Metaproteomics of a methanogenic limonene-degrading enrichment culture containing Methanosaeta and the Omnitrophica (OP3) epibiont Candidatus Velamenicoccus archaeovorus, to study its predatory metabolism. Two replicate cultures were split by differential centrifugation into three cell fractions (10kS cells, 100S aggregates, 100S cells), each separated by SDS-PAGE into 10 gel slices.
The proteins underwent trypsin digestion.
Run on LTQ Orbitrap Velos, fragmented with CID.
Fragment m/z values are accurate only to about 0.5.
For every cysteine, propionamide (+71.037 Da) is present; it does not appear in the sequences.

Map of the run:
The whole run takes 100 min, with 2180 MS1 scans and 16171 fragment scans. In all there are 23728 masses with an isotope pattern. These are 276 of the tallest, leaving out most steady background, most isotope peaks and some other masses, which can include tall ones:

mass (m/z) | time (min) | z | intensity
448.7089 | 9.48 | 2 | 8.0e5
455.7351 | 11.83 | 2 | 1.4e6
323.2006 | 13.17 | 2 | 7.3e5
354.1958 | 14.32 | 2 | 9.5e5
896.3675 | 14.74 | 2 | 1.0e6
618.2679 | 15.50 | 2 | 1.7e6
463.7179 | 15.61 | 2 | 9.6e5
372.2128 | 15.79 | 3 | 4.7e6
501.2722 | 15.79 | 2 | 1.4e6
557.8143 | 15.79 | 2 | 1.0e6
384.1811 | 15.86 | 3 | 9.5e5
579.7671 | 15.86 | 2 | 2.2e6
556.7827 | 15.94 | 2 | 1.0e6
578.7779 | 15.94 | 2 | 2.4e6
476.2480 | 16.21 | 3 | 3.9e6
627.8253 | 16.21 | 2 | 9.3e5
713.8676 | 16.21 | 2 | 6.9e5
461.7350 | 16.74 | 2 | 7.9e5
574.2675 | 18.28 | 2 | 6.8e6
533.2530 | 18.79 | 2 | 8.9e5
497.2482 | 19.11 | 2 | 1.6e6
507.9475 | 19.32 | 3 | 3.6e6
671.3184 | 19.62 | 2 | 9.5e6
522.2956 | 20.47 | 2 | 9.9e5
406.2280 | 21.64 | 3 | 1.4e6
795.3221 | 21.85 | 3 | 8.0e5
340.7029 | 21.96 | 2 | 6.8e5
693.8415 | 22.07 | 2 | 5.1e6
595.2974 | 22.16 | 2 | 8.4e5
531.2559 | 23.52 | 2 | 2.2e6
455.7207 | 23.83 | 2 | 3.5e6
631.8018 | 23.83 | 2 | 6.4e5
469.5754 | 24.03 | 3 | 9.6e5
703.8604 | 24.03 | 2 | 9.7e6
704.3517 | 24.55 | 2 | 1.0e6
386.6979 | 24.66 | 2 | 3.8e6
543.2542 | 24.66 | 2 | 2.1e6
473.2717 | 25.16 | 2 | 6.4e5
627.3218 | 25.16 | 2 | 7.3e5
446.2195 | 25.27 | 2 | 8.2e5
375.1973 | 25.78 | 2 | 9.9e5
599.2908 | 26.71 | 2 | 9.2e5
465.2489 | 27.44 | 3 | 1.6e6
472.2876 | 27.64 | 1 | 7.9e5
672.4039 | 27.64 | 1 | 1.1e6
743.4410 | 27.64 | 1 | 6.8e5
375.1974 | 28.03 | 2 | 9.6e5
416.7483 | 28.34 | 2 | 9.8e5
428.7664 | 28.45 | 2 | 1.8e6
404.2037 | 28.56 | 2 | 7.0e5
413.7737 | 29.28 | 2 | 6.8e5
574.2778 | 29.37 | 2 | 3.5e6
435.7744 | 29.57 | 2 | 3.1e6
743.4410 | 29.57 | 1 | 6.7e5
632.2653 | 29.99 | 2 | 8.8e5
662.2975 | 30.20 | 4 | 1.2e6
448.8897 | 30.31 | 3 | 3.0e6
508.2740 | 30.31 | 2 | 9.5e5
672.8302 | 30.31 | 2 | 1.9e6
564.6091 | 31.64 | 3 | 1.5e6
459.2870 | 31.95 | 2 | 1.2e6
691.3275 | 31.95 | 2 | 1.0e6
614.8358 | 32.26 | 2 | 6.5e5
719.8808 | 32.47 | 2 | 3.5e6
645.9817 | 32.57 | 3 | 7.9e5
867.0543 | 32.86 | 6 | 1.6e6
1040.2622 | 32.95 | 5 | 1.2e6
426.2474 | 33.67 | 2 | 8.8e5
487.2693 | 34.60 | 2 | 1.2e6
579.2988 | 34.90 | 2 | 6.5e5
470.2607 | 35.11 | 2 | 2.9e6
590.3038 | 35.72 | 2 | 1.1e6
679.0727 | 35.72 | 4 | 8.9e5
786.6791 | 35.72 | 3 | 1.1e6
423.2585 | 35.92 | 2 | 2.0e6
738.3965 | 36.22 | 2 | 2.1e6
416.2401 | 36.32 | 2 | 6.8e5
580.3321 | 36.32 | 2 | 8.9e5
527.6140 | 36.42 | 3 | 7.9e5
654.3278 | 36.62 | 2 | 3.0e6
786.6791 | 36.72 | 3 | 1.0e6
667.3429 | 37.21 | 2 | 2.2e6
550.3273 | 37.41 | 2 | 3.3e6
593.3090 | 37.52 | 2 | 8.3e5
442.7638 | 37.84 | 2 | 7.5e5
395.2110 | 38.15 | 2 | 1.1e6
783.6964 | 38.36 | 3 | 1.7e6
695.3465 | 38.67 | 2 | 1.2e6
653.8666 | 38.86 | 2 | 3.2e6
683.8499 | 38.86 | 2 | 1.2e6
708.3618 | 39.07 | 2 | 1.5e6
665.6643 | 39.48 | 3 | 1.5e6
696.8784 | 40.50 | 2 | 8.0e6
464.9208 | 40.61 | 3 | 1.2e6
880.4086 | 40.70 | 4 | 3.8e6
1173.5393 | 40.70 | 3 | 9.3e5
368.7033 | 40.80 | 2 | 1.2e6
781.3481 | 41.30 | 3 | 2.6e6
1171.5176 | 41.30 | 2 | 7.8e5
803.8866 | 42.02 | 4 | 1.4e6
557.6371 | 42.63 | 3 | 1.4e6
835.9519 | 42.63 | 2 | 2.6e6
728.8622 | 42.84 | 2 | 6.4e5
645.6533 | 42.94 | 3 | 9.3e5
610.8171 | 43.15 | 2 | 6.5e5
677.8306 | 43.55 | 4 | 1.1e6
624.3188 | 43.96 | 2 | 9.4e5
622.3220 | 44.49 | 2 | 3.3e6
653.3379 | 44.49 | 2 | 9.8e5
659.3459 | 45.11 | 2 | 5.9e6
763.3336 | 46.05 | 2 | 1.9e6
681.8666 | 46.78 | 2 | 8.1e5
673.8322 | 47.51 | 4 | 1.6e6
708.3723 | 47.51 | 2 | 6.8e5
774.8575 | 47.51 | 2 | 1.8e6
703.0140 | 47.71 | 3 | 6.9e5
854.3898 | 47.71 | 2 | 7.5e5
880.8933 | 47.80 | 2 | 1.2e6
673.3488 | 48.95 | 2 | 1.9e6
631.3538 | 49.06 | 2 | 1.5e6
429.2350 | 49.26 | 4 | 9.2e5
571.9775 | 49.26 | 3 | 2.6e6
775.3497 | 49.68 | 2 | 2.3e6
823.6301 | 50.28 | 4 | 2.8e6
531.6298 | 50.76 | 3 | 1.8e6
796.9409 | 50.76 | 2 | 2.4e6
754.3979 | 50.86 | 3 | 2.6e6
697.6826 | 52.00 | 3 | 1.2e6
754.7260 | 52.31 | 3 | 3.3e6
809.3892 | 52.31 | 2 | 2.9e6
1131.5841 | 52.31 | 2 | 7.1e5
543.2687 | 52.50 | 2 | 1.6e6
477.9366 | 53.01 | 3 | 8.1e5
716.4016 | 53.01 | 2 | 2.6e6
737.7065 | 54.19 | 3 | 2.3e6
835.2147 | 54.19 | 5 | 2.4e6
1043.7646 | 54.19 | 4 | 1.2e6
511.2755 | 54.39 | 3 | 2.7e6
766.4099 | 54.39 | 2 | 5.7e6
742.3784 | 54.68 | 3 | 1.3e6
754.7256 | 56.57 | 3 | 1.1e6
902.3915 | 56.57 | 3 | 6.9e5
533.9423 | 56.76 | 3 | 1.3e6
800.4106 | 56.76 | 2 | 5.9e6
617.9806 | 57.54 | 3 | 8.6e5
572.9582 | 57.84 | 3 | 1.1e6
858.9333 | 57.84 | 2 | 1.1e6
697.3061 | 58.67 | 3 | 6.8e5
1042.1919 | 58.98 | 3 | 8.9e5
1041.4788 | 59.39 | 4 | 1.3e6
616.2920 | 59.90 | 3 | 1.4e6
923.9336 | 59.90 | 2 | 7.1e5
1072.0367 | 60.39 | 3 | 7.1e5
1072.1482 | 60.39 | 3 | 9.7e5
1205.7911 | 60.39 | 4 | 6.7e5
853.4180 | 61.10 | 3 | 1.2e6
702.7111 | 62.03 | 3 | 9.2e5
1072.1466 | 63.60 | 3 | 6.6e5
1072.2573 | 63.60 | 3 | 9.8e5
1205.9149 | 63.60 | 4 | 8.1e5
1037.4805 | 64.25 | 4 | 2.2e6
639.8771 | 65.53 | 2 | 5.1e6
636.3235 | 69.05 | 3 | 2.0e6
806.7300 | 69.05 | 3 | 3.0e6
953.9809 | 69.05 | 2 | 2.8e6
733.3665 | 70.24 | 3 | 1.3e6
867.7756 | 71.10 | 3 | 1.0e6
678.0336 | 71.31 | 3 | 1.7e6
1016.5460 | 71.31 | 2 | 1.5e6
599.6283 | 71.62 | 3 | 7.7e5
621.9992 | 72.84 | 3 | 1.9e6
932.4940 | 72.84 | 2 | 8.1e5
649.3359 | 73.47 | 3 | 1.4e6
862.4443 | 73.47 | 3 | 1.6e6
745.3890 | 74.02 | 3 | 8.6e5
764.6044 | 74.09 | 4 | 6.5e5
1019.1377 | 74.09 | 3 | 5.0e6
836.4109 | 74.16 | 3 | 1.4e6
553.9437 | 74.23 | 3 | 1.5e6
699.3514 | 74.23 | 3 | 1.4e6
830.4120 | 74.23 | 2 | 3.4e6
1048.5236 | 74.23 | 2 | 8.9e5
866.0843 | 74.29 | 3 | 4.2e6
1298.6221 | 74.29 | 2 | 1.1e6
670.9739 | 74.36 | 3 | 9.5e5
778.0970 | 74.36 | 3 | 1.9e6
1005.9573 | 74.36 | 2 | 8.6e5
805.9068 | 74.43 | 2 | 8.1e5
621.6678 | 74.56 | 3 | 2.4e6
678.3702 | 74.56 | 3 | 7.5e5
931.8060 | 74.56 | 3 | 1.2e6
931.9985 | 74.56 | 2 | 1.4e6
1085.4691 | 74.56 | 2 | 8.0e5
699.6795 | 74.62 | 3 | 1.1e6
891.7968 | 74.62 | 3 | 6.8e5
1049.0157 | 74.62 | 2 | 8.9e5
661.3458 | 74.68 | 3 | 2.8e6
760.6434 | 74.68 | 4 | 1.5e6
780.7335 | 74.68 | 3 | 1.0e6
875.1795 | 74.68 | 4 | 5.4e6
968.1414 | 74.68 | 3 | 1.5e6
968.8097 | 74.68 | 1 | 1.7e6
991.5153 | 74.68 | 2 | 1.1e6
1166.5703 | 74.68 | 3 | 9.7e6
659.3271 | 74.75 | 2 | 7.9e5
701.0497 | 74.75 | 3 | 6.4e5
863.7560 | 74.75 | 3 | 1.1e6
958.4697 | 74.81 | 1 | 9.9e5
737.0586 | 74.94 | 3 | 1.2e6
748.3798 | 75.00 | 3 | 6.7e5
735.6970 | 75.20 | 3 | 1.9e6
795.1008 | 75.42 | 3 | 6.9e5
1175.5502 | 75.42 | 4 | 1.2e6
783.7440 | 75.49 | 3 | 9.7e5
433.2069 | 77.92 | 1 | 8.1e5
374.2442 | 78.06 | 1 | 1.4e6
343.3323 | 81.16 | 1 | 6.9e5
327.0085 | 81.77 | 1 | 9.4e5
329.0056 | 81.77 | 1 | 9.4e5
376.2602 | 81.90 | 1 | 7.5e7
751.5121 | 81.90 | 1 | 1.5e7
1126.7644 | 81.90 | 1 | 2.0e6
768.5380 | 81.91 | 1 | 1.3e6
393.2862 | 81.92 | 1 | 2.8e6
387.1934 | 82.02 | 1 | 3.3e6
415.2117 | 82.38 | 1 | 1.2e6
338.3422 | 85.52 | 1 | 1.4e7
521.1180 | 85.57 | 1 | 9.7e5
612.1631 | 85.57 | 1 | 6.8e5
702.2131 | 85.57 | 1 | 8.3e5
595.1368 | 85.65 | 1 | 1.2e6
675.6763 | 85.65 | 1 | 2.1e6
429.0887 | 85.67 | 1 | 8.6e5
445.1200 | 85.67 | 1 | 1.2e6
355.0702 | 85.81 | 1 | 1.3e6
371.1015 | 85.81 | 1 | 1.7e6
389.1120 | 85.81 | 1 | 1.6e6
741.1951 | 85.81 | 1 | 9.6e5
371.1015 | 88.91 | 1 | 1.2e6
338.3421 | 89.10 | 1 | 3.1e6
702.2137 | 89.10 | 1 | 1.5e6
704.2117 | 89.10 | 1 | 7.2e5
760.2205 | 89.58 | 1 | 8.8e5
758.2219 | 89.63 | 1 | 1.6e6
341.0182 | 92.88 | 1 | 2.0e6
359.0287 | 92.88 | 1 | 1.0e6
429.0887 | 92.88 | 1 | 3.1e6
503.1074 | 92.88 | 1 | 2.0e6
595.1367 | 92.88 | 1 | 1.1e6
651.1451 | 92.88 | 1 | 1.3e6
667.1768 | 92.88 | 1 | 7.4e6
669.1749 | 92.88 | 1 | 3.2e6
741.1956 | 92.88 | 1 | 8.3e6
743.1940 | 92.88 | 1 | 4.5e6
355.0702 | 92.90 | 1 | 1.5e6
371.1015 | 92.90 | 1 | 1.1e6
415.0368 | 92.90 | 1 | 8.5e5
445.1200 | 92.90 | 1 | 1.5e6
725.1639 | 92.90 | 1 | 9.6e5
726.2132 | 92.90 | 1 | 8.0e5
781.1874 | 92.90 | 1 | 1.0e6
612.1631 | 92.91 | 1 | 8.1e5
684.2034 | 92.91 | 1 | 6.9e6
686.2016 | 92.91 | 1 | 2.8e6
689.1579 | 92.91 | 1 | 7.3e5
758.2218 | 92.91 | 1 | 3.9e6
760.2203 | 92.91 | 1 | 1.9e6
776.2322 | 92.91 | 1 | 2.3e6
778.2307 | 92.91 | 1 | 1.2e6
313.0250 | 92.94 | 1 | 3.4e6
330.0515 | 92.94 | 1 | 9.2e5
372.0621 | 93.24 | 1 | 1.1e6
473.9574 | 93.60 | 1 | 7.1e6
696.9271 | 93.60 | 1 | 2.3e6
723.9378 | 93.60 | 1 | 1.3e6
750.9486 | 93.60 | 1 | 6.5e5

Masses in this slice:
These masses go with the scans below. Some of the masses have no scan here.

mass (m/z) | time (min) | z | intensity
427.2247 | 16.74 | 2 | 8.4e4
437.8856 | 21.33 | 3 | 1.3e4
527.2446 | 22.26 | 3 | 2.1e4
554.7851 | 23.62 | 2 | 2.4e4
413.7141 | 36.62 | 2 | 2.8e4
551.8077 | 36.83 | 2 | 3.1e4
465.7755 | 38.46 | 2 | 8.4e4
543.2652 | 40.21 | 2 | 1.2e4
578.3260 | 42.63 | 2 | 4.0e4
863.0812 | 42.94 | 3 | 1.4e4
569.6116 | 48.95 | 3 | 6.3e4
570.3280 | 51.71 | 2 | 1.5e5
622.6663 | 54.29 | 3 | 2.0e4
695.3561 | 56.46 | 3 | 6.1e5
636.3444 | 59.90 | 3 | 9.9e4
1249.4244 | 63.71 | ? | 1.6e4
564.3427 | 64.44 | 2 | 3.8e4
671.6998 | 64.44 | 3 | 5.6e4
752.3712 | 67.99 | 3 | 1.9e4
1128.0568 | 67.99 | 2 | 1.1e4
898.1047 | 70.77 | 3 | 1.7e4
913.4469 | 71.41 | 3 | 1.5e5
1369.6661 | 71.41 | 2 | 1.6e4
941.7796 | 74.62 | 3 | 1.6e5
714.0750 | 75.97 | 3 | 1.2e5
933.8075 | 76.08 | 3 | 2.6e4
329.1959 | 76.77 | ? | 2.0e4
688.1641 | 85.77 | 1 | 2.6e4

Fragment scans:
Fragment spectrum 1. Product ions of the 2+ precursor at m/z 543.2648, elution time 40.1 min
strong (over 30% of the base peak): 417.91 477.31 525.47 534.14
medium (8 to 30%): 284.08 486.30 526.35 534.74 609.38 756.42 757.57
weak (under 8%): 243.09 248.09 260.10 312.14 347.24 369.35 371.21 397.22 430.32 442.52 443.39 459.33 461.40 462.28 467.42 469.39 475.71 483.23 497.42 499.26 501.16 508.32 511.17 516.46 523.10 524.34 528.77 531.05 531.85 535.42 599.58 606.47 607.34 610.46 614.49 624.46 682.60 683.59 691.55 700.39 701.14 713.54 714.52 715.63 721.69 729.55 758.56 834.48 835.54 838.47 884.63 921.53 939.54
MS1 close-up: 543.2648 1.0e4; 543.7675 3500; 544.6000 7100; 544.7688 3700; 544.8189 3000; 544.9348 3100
Assigned peaks: [(347.24, "y3"), (462.28, "y4"), (609.38, "y5"), (756.42, "y6"), (486.30, "y8(2+)"), (477.31, "b5"), (624.46, "b6"), (838.47, "b8"), (939.54, "b9"), (312.14, "b4-H2O"), (459.33, "b5-H2O"), (607.34, "b6-NH3"), (921.53, "b9-H2O"), (534.14, "prec-H2O(2+)"), (610.46, "y5 13C"), (757.57, "y6 13C")]
Top candidate: GGSQFFDVTK (prob. 99%)

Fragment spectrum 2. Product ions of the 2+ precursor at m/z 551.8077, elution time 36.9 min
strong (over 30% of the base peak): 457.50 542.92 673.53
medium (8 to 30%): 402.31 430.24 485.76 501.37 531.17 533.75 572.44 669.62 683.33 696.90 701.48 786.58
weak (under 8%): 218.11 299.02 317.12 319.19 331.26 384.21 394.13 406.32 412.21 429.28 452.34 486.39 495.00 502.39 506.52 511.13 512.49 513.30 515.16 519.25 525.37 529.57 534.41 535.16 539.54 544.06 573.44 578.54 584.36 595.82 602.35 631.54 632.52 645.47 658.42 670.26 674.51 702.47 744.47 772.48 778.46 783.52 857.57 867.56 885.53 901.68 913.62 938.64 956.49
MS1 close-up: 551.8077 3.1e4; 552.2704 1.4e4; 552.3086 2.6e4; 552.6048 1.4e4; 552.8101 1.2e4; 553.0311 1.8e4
Assigned peaks: [(218.11, "y2"), (331.26, "y3"), (402.31, "y4"), (501.37, "y5"), (572.44, "y6"), (673.53, "y7"), (786.58, "y8"), (901.68, "y9"), (317.12, "b4"), (430.24, "b5"), (531.17, "b6"), (602.35, "b7"), (701.48, "b8"), (772.48, "b9"), (885.53, "b10"), (956.49, "b11"), (485.76, "y10-H2O(2+)"), (412.21, "b5-H2O"), (513.30, "b6-H2O"), (584.36, "b7-H2O"), (683.33, "b8-H2O"), (867.56, "b10-H2O"), (744.47, "a9"), (857.57, "a10"), (542.92, "prec-H2O(2+)"), (502.39, "y5 13C"), (573.44, "y6 13C"), (674.51, "y7 13C"), (702.47, "b8 13C")]
Top candidate: GGSDLTAVALAK (prob. 99%)

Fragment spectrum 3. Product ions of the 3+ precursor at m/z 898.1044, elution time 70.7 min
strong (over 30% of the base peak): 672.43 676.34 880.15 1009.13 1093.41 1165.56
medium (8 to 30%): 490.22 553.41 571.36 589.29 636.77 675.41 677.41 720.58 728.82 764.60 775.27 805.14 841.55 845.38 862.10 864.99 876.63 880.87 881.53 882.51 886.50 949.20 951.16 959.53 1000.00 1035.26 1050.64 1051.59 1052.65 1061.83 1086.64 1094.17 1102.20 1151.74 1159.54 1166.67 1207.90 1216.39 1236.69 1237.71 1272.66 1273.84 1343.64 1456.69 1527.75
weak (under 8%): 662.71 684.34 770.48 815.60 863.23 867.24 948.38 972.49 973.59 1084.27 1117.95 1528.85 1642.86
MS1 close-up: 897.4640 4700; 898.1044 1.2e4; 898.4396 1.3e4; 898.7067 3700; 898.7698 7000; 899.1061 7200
Assigned peaks: [(490.22, "y4"), (589.29, "y5"), (676.34, "y6"), (1050.64, "y9"), (1165.56, "y10"), (1236.69, "y11"), (675.41, "y12(2+)"), (1061.83, "y20(2+)"), (1117.95, "y21(2+)"), (571.36, "b5"), (972.49, "b9"), (1086.64, "b10"), (1272.66, "b12"), (636.77, "b12(2+)"), (1343.64, "b13"), (672.43, "b13(2+)"), (1456.69, "b14"), (728.82, "b14(2+)"), (1527.75, "b15"), (764.60, "b15(2+)"), (1642.86, "b16"), (959.53, "b18(2+)"), (1009.13, "b19(2+)"), (1102.20, "b21(2+)"), (1159.54, "b22(2+)"), (1216.39, "b23(2+)"), (1273.84, "b24(2+)"), (1000.00, "b19-H2O(2+)"), (1093.41, "b21-H2O(2+)"), (886.50, "y8-NH3 or b17-H2O(2+)"), (1052.65, "b20(2+) or y20-H2O(2+)"), (677.41, "y6 13C"), (1051.59, "y9 13C"), (1166.67, "y10 13C"), (1237.71, "y11 13C"), (1528.85, "b15 13C")]
Top candidate: ETLNIDNTANDAALADFQVSVDIDK (prob. 99%)

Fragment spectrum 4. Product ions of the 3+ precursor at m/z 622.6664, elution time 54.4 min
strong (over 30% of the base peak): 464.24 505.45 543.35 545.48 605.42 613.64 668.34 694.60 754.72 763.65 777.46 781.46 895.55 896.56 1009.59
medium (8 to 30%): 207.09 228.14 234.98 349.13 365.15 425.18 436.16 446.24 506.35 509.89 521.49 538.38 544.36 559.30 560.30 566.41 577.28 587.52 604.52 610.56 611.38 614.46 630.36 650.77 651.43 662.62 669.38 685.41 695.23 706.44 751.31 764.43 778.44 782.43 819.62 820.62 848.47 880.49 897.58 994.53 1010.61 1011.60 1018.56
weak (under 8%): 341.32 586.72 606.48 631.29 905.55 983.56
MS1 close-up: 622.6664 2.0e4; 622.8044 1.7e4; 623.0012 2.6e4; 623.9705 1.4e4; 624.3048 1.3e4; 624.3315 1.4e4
Assigned peaks: [(446.24, "y4"), (543.35, "y5"), (630.36, "y6"), (650.77, "y13(2+)"), (763.65, "y15(2+)"), (228.14, "b2"), (341.32, "b3"), (566.41, "b5"), (905.55, "b9"), (662.62, "b13(2+)"), (509.89, "y10(2+) or b10(2+)"), (545.48, "y11(2+) or b11(2+)"), (777.46, "y7 or b7"), (848.47, "y8 or b8"), (1018.56, "y10 or b10"), (544.36, "y5 13C"), (631.29, "y6 13C")]
Top candidate: LNIPQPNAGIAFSPAEAR (prob. 99%)

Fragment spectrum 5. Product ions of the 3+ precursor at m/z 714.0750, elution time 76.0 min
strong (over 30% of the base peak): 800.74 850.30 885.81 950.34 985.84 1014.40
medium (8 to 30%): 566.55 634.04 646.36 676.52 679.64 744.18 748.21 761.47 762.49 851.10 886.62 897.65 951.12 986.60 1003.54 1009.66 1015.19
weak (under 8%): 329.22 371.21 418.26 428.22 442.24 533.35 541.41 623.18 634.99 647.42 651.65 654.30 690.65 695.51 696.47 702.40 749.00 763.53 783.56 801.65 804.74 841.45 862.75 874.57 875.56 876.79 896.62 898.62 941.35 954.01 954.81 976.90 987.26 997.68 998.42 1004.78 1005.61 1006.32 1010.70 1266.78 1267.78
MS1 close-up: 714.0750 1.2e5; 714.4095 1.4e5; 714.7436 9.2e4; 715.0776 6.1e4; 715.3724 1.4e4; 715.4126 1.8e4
Assigned peaks: [(418.26, "y4"), (533.35, "y5"), (646.36, "y6"), (761.47, "y7"), (874.57, "y8"), (1003.54, "y9"), (566.55, "y10(2+)"), (679.64, "y12(2+)"), (744.18, "y13(2+)"), (800.74, "y14(2+)"), (850.30, "y15(2+)"), (885.81, "y16(2+)"), (950.34, "y17(2+)"), (985.84, "y18(2+)"), (1014.40, "y19(2+)"), (676.52, "y19(3+)"), (371.21, "b4"), (442.24, "b5"), (541.41, "b6"), (654.30, "b7"), (783.56, "b8"), (896.62, "b9"), (1009.66, "b10"), (1266.78, "b12"), (690.65, "b13(2+)"), (748.21, "b14(2+)"), (804.74, "b15(2+)"), (897.65, "b17(2+)"), (954.01, "b18(2+)"), (997.68, "b19(2+)"), (329.22, "y3-H2O"), (634.04, "b12(2+) or y17(3+)"), (647.42, "y6 13C"), (762.49, "y7 13C"), (875.56, "y8 13C"), (1010.70, "b10 13C"), (1267.78, "b12 13C")]
Top candidate: IGAEAVLELLKEIDLDALSK (prob. 99%)

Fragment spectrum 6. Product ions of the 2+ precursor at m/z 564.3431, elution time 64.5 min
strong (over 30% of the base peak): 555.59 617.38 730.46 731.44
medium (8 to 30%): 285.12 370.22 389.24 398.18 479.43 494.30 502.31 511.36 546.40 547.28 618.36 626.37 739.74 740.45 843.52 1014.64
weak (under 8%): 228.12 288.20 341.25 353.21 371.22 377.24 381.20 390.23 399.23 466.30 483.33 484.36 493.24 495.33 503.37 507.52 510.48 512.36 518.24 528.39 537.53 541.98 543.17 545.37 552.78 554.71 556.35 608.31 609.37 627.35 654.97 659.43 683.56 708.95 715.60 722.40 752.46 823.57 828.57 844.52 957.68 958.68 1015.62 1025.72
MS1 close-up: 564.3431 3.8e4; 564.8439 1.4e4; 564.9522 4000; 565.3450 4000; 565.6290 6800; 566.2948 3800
Assigned peaks: [(288.20, "y2"), (389.24, "y3"), (502.31, "y4"), (617.38, "y5"), (730.46, "y6"), (843.52, "y7"), (957.68, "y8"), (479.43, "y8(2+)"), (1014.64, "y9"), (285.12, "b3"), (398.18, "b4"), (511.36, "b5"), (626.37, "b6"), (381.20, "b4-NH3"), (493.24, "b5-H2O"), (494.30, "b5-NH3"), (608.31, "b6-H2O"), (609.37, "b6-NH3"), (722.40, "b7-NH3"), (370.22, "a4"), (483.33, "a5"), (555.59, "prec-H2O(2+)"), (390.23, "y3 13C"), (399.23, "b4 13C"), (495.33, "b5-NH3 13C"), (503.37, "y4 13C"), (512.36, "b5 13C"), (618.36, "y5 13C"), (627.35, "b6 13C"), (731.44, "y6 13C"), (844.52, "y7 13C"), (958.68, "y8 13C"), (1015.62, "y9 13C")]
Top candidate: IGNLLDLTLR (prob. 99%)

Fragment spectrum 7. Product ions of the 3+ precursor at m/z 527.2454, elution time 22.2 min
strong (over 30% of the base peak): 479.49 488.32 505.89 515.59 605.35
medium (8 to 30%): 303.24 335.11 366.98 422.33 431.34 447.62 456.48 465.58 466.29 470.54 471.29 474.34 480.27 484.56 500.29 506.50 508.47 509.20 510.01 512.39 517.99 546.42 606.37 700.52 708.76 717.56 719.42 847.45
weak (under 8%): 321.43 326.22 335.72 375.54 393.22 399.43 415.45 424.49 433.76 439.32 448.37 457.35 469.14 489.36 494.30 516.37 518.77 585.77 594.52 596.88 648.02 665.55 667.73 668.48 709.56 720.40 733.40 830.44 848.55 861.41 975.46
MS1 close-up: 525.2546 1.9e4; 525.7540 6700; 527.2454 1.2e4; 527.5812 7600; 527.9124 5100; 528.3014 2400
Assigned peaks: [(393.22, "y3"), (508.47, "y4"), (605.35, "y5"), (303.24, "y5(2+)"), (719.42, "y6"), (847.45, "y7"), (424.49, "y7(2+)"), (546.42, "y9(2+)"), (596.88, "y10(2+)"), (665.55, "y11(2+)"), (733.40, "b6"), (861.41, "b7"), (431.34, "b7(2+)"), (975.46, "b8"), (488.32, "b8(2+)"), (717.56, "b12(2+)"), (422.33, "b7-H2O(2+)"), (479.49, "b8-H2O(2+)"), (606.37, "y5 13C"), (720.40, "y6 13C"), (848.55, "y7 13C")]
Top candidate: YSHTPM[+15.9949]QNPDFVK (prob. 99%)

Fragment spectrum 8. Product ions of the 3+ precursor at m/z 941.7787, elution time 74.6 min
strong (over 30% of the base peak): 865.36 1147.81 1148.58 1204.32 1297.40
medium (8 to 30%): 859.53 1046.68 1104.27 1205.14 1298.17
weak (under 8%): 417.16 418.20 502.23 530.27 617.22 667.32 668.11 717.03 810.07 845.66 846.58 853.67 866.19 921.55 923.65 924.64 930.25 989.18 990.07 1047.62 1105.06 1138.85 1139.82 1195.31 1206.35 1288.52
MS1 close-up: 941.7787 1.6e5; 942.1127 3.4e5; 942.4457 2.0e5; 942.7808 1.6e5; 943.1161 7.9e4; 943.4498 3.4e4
Assigned peaks: [(717.03, "y13(2+)"), (810.07, "y14(2+)"), (845.66, "y15(2+)"), (989.18, "y17(2+)"), (1046.68, "y18(2+)"), (1147.81, "y20(2+)"), (1204.32, "y21(2+)"), (1297.40, "y22(2+)"), (865.36, "y22(3+)"), (417.16, "b3"), (530.27, "b4"), (859.53, "y22-NH3(3+) or y22-H2O(3+)"), (1104.27, "y19(2+) or b19(2+)"), (418.20, "b3 13C")]
Top candidate: TEWISDDTWAWVTSSIDRGENQVK (prob. 90%)

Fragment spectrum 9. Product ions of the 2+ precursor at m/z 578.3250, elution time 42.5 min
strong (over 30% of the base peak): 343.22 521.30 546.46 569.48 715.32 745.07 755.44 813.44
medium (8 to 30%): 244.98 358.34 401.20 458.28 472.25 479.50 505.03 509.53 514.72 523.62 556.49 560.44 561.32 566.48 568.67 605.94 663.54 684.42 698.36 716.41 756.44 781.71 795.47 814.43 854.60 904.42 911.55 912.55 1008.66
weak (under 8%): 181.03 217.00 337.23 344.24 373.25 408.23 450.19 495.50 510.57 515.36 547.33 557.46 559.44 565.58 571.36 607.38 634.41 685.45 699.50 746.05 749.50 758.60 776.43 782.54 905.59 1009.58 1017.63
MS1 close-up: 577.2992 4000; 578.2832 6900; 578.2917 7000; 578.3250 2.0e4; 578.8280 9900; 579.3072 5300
Assigned peaks: [(343.22, "y3"), (458.28, "y4"), (571.36, "y5"), (684.42, "y6"), (755.44, "y7"), (854.60, "y8"), (911.55, "y9"), (1008.66, "y10"), (505.03, "y10(2+)"), (244.98, "b2"), (401.20, "b4"), (472.25, "b5"), (698.36, "b7"), (813.44, "b8"), (1009.58, "b10"), (795.47, "b8-H2O"), (217.00, "a2"), (373.25, "a4"), (569.48, "prec-H2O(2+)"), (685.45, "y6 13C"), (699.50, "b7 13C"), (756.44, "y7 13C"), (814.43, "b8 13C"), (912.55, "y9 13C")]
Top candidate: M[+15.9949]PGVAILDPVK (prob. 99%)

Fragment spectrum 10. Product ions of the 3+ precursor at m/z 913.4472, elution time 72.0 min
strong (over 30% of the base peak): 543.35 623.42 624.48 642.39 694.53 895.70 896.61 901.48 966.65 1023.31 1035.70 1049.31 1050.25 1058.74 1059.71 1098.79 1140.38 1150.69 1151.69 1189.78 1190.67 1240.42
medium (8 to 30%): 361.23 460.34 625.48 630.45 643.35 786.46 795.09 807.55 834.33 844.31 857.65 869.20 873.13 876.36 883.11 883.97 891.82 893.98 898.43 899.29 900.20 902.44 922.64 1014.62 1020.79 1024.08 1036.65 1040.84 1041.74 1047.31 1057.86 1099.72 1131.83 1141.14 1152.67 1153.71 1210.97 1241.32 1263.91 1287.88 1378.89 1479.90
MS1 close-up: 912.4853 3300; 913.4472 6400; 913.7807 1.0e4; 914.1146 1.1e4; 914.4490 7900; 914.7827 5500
Assigned peaks: [(361.23, "y3"), (460.34, "y4"), (623.42, "y5"), (694.53, "y6"), (807.55, "y7"), (922.64, "y8"), (1035.70, "y9"), (1150.69, "y10"), (1263.91, "y11"), (1378.89, "y12"), (1479.90, "y13"), (1020.79, "y19(2+)"), (1049.31, "y20(2+)"), (1098.79, "y21(2+)"), (543.35, "b4"), (642.39, "b5"), (786.46, "b7"), (630.45, "b12(2+)"), (795.09, "b15(2+)"), (966.65, "b18(2+)"), (1023.31, "b19(2+)"), (1058.74, "b20(2+)"), (1140.38, "b21(2+)"), (1189.78, "b22(2+)"), (1240.42, "b23(2+)"), (900.20, "b17-H2O(2+)"), (1287.88, "b24-H2O(2+)"), (624.48, "y5 13C"), (643.35, "b5 13C"), (1036.65, "y9 13C"), (1151.69, "y10 13C")]
Top candidate: NWNQVGSSNSNATDIDLDLAYVTLK (prob. 99%)

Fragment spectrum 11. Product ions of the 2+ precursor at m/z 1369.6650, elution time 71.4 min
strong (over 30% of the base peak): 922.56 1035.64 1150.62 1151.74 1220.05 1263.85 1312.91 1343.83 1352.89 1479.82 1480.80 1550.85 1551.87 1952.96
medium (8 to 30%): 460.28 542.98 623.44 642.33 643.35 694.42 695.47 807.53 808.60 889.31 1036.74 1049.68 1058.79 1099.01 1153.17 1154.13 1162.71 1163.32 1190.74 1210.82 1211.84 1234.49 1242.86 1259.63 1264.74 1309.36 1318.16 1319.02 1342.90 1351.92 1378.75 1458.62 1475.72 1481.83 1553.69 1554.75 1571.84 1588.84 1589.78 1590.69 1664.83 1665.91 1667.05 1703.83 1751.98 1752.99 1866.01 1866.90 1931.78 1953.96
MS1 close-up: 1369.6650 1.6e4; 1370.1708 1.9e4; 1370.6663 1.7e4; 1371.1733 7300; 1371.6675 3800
The same neutral mass as scan 10, in a different charge state. The peaks in common include scan 10's y6, y7, y8, y9, y10, y11, y12 and y13.
Assigned peaks: [(460.28, "y4"), (623.44, "y5"), (694.42, "y6"), (807.53, "y7"), (922.56, "y8"), (1035.64, "y9"), (1150.62, "y10"), (1263.85, "y11"), (1378.75, "y12"), (1479.82, "y13"), (1550.85, "y14"), (1664.83, "y15"), (1751.98, "y16"), (1866.01, "y17"), (1952.96, "y18"), (1162.71, "y22(2+)"), (1220.05, "y23(2+)"), (1312.91, "y24(2+)"), (642.33, "b5"), (1259.63, "b12"), (1475.72, "b14"), (1588.84, "b15"), (1703.83, "b16"), (1931.78, "b18"), (1210.82, "y23-H2O(2+)"), (1458.62, "b14-NH3"), (643.35, "b5 13C"), (808.60, "y7 13C"), (1036.74, "y9 13C"), (1151.74, "y10 13C"), (1264.74, "y11 13C"), (1480.80, "y13 13C"), (1551.87, "y14 13C"), (1589.78, "b15 13C"), (1665.91, "y15 13C"), (1752.99, "y16 13C"), (1866.90, "y17 13C"), (1953.96, "y18 13C")]
Top candidate: NWNQVGSSNSNATDIDLDLAYVTLK (prob. 99%)

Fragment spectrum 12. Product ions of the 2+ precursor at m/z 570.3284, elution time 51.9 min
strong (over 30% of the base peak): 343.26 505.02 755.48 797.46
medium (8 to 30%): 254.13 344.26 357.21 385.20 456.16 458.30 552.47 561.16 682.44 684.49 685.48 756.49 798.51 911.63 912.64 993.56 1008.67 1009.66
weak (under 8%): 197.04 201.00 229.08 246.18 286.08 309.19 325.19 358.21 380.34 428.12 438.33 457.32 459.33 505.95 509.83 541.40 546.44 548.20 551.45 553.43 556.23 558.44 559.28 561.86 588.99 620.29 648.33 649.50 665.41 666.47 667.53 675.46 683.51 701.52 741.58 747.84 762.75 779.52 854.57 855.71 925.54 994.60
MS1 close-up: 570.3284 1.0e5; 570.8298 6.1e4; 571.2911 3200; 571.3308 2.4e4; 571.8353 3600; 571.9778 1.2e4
Relative to scan 9, this peptide measures about 15.99 Da lighter. Recurring here: that scan's y3, y4, y6, y7, y8, y9, y10 and y10(2+). Moved by the same mass: scan 9's b2 to 229.08, b4 to 385.20, b5 to 456.16, b7 to 682.44, b8 to 797.46.
Assigned peaks: [(246.18, "y2"), (343.26, "y3"), (458.30, "y4"), (684.49, "y6"), (755.48, "y7"), (854.57, "y8"), (911.63, "y9"), (1008.67, "y10"), (505.02, "y10(2+)"), (229.08, "b2"), (286.08, "b3"), (385.20, "b4"), (456.16, "b5"), (682.44, "b7"), (797.46, "b8"), (993.56, "b10"), (325.19, "y3-H2O"), (666.47, "y6-H2O"), (438.33, "b5-H2O"), (551.45, "b6-H2O"), (779.52, "b8-H2O"), (357.21, "a4"), (561.16, "prec-H2O(2+)"), (457.32, "b5 13C"), (459.33, "y4 13C"), (683.51, "b7 13C"), (685.48, "y6 13C"), (756.49, "y7 13C"), (798.51, "b8 13C"), (855.71, "y8 13C"), (912.64, "y9 13C"), (994.60, "b10 13C"), (1009.66, "y10 13C")]
Top candidate: MPGVAILDPVK (prob. 99%)

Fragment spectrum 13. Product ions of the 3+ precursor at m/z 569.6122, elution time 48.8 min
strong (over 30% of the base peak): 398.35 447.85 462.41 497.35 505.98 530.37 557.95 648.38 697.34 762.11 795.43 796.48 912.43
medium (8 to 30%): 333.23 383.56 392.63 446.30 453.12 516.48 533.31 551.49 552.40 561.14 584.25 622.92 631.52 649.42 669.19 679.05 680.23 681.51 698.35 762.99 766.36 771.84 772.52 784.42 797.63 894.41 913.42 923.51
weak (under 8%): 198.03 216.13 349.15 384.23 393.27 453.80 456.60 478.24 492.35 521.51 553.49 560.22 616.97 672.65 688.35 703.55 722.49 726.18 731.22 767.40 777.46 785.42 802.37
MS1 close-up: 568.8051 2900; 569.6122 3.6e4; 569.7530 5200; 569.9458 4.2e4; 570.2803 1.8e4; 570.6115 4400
Assigned peaks: [(333.23, "y3"), (446.30, "y4"), (533.31, "y5"), (648.38, "y6"), (795.43, "y7"), (398.35, "y7(2+)"), (923.51, "y8"), (462.41, "y8(2+)"), (505.98, "y9(2+)"), (584.25, "b5"), (697.34, "b6"), (784.42, "b7"), (392.63, "b7(2+)"), (912.43, "b8"), (530.37, "b9(2+)"), (631.52, "b11(2+)"), (777.46, "y7-H2O"), (766.36, "b7-H2O"), (894.41, "b8-H2O"), (447.85, "b8-H2O(2+)"), (679.05, "b12-H2O(2+)"), (722.49, "b13-H2O(2+)"), (771.84, "b14-H2O(2+)"), (649.42, "y6 13C"), (698.35, "b6 13C"), (767.40, "b7-H2O 13C"), (785.42, "b7 13C"), (796.48, "y7 13C"), (913.42, "b8 13C")]
Top candidate: NPNEEISQFDSISVK (prob. 99%)

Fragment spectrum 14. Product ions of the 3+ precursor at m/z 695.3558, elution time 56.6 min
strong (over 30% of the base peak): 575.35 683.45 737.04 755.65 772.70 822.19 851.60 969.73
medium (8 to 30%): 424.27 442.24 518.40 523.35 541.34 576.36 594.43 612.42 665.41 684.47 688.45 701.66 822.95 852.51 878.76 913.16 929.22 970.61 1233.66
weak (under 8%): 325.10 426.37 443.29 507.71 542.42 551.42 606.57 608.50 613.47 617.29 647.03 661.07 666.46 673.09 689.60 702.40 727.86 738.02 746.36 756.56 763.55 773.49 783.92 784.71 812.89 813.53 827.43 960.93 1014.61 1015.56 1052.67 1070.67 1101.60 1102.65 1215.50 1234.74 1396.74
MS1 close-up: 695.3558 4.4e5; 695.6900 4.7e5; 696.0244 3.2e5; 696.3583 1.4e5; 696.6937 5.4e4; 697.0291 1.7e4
Assigned peaks: none
Top candidate: no peptide assigned

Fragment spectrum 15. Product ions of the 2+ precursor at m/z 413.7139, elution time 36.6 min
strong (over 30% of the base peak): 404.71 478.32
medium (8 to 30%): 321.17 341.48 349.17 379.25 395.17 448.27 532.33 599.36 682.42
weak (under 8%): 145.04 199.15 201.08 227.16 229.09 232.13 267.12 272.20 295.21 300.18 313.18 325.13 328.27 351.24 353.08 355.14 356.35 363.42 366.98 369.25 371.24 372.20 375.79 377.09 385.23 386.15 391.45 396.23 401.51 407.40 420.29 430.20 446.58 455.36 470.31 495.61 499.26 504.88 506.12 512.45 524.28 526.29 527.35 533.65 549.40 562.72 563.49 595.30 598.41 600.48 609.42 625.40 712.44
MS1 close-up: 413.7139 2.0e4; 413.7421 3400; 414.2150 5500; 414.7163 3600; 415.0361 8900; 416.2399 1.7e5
Assigned peaks: [(232.13, "y2"), (379.25, "y3"), (478.32, "y4"), (625.40, "y5"), (682.42, "y6"), (145.04, "b2"), (349.17, "b4"), (448.27, "b5"), (595.30, "b6"), (430.20, "b5-H2O"), (321.17, "a4"), (404.71, "prec-H2O(2+)")]
Top candidate: GSGFVFGR (prob. 99%)

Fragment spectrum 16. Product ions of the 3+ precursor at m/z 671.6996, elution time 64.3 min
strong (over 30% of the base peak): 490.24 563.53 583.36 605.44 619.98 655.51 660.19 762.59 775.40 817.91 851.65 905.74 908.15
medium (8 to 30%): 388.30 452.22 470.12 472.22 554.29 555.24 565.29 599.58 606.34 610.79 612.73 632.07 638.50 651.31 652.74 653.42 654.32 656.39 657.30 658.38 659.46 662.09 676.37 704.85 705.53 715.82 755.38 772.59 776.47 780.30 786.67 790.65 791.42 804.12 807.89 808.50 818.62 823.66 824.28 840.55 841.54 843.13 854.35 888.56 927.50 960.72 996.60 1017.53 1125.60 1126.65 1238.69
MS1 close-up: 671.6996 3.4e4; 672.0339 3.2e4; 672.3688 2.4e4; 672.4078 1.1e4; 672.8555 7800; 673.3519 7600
Assigned peaks: [(490.24, "y5"), (605.44, "y6"), (676.37, "y7"), (775.40, "y8"), (388.30, "y8(2+)"), (888.56, "y9"), (1017.53, "y10"), (715.82, "y14(2+)"), (772.59, "y15(2+)"), (807.89, "y16(2+)"), (851.65, "y17(2+)"), (908.15, "y18(2+)"), (583.36, "b6"), (840.55, "b8"), (996.60, "b10"), (1125.60, "b11"), (563.53, "b11(2+)"), (1238.69, "b12"), (619.98, "b12(2+)"), (704.85, "b14(2+)"), (762.59, "b15(2+)"), (841.54, "b17(2+)"), (905.74, "b18(2+)"), (472.22, "y5-H2O"), (452.22, "b5-H2O"), (554.29, "b11-H2O(2+)"), (606.34, "y6 13C"), (776.47, "y8 13C"), (1126.65, "b11 13C")]
Top candidate: TPLSAIKEGVEIVADGTQGK (prob. 99%)

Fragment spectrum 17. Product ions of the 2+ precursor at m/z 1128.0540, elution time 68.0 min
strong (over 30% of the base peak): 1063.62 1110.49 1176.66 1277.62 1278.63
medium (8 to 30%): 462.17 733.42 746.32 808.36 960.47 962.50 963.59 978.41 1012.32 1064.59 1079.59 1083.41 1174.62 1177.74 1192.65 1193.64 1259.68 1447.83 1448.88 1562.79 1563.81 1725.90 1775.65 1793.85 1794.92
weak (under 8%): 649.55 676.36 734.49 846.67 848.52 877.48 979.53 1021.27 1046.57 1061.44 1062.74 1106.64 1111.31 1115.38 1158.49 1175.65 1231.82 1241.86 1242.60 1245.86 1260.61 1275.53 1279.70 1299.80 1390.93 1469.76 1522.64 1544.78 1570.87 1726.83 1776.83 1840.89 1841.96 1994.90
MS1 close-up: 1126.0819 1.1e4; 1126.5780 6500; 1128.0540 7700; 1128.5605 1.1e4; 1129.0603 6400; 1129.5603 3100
Assigned peaks: [(462.17, "y4"), (676.36, "y6"), (733.42, "y7"), (848.52, "y8"), (962.50, "y9"), (1063.62, "y10"), (1176.66, "y11"), (1277.62, "y12"), (1447.83, "y14"), (1562.79, "y15"), (1725.90, "y16"), (1840.89, "y17"), (1021.27, "y19(2+)"), (808.36, "b7"), (978.41, "b9"), (1079.59, "b10"), (1192.65, "b11"), (1522.64, "b14"), (1793.85, "b17"), (1046.57, "y10-NH3"), (1259.68, "y12-H2O"), (1544.78, "y15-H2O"), (960.47, "b9-H2O"), (1061.44, "b10-H2O"), (1174.62, "b11-H2O"), (1275.53, "b12-H2O"), (734.49, "y7 13C"), (963.59, "y9 13C"), (979.53, "b9 13C"), (1064.59, "y10 13C"), (1175.65, "b11-H2O 13C"), (1177.74, "y11 13C"), (1193.64, "b11 13C"), (1278.63, "y12 13C"), (1448.88, "y14 13C"), (1563.81, "y15 13C"), (1726.83, "y16 13C"), (1794.92, "b17 13C"), (1841.96, "y17 13C")]
Top candidate: VDSLDYDGITLTNDGTISLSR (prob. 99%)

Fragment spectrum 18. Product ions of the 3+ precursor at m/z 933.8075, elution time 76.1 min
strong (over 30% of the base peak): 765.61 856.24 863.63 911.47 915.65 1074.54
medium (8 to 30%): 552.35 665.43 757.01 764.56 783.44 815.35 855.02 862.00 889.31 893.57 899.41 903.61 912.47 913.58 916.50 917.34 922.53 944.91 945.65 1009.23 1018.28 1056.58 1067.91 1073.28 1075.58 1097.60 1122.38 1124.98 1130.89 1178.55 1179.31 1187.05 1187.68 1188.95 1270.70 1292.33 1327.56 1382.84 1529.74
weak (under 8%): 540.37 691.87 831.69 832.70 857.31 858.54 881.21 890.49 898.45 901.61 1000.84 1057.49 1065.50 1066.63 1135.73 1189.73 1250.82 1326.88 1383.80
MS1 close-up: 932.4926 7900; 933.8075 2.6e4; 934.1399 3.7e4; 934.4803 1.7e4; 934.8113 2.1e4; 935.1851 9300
Assigned peaks: [(552.35, "y4"), (665.43, "y5"), (764.56, "y6"), (1097.60, "y8"), (1382.84, "y11"), (691.87, "y11(2+)"), (1529.74, "y12"), (765.61, "y12(2+)"), (815.35, "y13(2+)"), (863.63, "y14(2+)"), (1009.23, "y17(2+)"), (1073.28, "y18(2+)"), (1130.89, "y19(2+)"), (1187.05, "y20(2+)"), (1292.33, "y22(2+)"), (540.37, "b5"), (783.44, "b7"), (1074.54, "b10"), (1270.70, "b12"), (1067.91, "b19(2+)"), (893.57, "y7-H2O"), (1056.58, "b10-H2O"), (911.47, "b9 or y7"), (944.91, "b17(2+) or y15(2+)"), (1075.58, "b10 13C"), (1383.80, "y11 13C")]
Top candidate: DTPILDQGAYPVFGNNWFVLEYLK (prob. 99%)

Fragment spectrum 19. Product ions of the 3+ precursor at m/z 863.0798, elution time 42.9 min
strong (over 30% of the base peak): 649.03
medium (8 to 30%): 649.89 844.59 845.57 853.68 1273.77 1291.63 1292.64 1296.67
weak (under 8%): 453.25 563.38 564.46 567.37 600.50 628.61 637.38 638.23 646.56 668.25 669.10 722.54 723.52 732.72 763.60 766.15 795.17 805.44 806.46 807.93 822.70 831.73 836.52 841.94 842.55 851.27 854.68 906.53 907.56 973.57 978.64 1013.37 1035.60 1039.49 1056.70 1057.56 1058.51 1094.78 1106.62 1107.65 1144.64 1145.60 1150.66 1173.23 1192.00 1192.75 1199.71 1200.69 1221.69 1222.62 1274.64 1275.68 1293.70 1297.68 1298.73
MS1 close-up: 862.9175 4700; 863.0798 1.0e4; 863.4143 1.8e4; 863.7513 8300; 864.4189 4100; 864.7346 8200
Assigned peaks: [(563.38, "y5"), (844.59, "y8"), (973.57, "y9"), (1199.71, "y11"), (600.50, "y11(2+)"), (1296.67, "y12"), (649.03, "y12(2+)"), (722.54, "y13(2+)"), (1173.23, "y21(2+)"), (1057.56, "b9"), (1144.64, "b10"), (1291.63, "b11"), (807.93, "b14(2+)"), (1056.70, "b19(2+)"), (1145.60, "b10 13C"), (1200.69, "y11 13C"), (1292.64, "b11 13C"), (1297.68, "y12 13C")]
Top candidate: EITQAHYTLSM[+15.9949]PPEEPAISAEEK (prob. 99%)

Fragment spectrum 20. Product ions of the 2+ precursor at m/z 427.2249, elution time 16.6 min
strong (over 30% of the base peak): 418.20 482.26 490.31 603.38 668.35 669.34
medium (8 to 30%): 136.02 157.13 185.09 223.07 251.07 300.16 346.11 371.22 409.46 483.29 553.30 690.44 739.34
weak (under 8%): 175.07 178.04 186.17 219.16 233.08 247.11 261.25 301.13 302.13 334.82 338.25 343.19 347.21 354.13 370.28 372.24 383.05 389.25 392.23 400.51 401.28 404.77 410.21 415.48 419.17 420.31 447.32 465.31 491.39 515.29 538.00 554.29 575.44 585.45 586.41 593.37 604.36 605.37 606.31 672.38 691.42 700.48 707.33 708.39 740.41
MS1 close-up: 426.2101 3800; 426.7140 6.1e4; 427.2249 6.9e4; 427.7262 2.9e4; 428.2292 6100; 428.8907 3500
Assigned peaks: [(261.25, "y2"), (389.25, "y3"), (490.31, "y4"), (603.38, "y5"), (690.44, "y6"), (251.07, "b2"), (465.31, "b4"), (593.37, "b5"), (707.33, "b6"), (371.22, "y3-H2O"), (585.45, "y5-H2O"), (672.38, "y6-H2O"), (233.08, "b2-H2O"), (346.11, "b3-H2O"), (447.32, "b4-H2O"), (223.07, "a2"), (418.20, "prec-H2O(2+)"), (491.39, "y4 13C"), (604.36, "y5 13C"), (691.42, "y6 13C")]
Top candidate: YSLTQNK (prob. 99%)

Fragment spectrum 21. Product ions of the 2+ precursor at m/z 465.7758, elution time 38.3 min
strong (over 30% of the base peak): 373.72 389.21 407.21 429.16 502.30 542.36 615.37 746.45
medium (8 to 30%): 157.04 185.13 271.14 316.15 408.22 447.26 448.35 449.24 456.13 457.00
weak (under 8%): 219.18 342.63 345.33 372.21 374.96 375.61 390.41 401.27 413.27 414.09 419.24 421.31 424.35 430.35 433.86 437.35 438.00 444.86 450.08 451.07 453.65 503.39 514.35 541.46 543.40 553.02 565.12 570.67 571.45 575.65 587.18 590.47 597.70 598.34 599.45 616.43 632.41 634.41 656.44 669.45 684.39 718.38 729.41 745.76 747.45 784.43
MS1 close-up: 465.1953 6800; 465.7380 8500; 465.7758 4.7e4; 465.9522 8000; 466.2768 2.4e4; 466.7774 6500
Assigned peaks: [(389.21, "y3"), (502.30, "y4"), (615.37, "y5"), (746.45, "y6"), (373.72, "y6(2+)"), (185.13, "b2"), (316.15, "b3"), (429.16, "b4"), (542.36, "b5"), (656.44, "b6"), (784.43, "b7"), (372.21, "y3-NH3"), (598.34, "y5-NH3"), (729.41, "y6-NH3"), (157.04, "a2"), (401.27, "a4"), (514.35, "a5"), (457.00, "prec-H2O(2+)"), (390.41, "y3 13C"), (503.39, "y4 13C"), (543.40, "b5 13C"), (616.43, "y5 13C"), (747.45, "y6 13C")]
Top candidate: ALMLLNQK (prob. 99%)

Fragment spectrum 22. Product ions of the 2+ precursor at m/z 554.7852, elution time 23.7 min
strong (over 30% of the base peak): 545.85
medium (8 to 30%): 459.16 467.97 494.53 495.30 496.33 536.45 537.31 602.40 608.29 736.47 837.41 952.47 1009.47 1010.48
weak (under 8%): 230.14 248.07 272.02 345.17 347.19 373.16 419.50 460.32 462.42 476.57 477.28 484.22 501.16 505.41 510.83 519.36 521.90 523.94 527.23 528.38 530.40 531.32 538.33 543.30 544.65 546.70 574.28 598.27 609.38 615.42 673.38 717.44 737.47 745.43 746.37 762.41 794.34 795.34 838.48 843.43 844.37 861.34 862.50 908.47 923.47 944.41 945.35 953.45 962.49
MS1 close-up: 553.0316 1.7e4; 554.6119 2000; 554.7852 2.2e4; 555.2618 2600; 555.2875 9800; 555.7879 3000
Assigned peaks: none
Top candidate: no reliable match

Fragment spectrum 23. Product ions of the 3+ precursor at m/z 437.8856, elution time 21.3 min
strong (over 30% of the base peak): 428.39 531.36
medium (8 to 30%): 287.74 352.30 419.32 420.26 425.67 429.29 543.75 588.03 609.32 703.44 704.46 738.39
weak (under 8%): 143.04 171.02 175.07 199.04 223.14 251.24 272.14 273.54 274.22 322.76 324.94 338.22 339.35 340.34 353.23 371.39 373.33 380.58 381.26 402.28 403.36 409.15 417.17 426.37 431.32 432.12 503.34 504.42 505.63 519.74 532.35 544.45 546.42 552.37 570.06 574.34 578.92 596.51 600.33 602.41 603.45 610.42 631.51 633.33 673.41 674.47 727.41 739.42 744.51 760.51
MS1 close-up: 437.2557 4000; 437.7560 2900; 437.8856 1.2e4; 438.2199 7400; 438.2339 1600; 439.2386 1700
Assigned peaks: [(175.07, "y1"), (274.22, "y2"), (552.37, "y4"), (609.32, "y5"), (738.39, "y6"), (531.36, "y9(2+)"), (588.03, "y10(2+)"), (251.24, "b2"), (338.22, "b3"), (574.34, "b5"), (287.74, "b5(2+)"), (703.44, "b6"), (352.30, "b6(2+)"), (760.51, "b7"), (519.74, "b9(2+)"), (419.32, "b4-H2O or y3-H2O"), (610.42, "y5 13C"), (704.46, "b6 13C"), (739.42, "y6 13C")]
Top candidate: HISVHEGDYVR (prob. 99%)

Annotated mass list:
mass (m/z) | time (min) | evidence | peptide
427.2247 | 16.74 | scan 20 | YSLTQNK
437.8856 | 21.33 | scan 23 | HISVHEGDYVR
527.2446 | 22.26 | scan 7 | YSHTPM[+15.9949]QNPDFVK
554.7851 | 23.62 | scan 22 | no label
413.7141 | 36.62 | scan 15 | GSGFVFGR
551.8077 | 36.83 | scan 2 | GGSDLTAVALAK
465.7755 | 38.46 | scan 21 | ALMLLNQK
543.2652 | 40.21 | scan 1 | GGSQFFDVTK
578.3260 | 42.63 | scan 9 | M[+15.9949]PGVAILDPVK
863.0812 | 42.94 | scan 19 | EITQAHYTLSM[+15.9949]PPEEPAISAEEK
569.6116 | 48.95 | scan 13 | NPNEEISQFDSISVK
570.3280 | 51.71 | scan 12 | MPGVAILDPVK
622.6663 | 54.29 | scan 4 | LNIPQPNAGIAFSPAEAR
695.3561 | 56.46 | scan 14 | no label
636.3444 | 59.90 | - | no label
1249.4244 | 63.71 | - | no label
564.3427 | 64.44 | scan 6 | IGNLLDLTLR
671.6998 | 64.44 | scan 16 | TPLSAIKEGVEIVADGTQGK
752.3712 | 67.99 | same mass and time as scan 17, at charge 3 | VDSLDYDGITLTNDGTISLSR
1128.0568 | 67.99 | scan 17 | VDSLDYDGITLTNDGTISLSR
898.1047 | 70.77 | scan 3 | ETLNIDNTANDAALADFQVSVDIDK
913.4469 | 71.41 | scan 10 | NWNQVGSSNSNATDIDLDLAYVTLK
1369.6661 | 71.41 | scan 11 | NWNQVGSSNSNATDIDLDLAYVTLK
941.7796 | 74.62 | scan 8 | TEWISDDTWAWVTSSIDRGENQVK
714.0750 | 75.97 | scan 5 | IGAEAVLELLKEIDLDALSK
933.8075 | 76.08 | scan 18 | DTPILDQGAYPVFGNNWFVLEYLK
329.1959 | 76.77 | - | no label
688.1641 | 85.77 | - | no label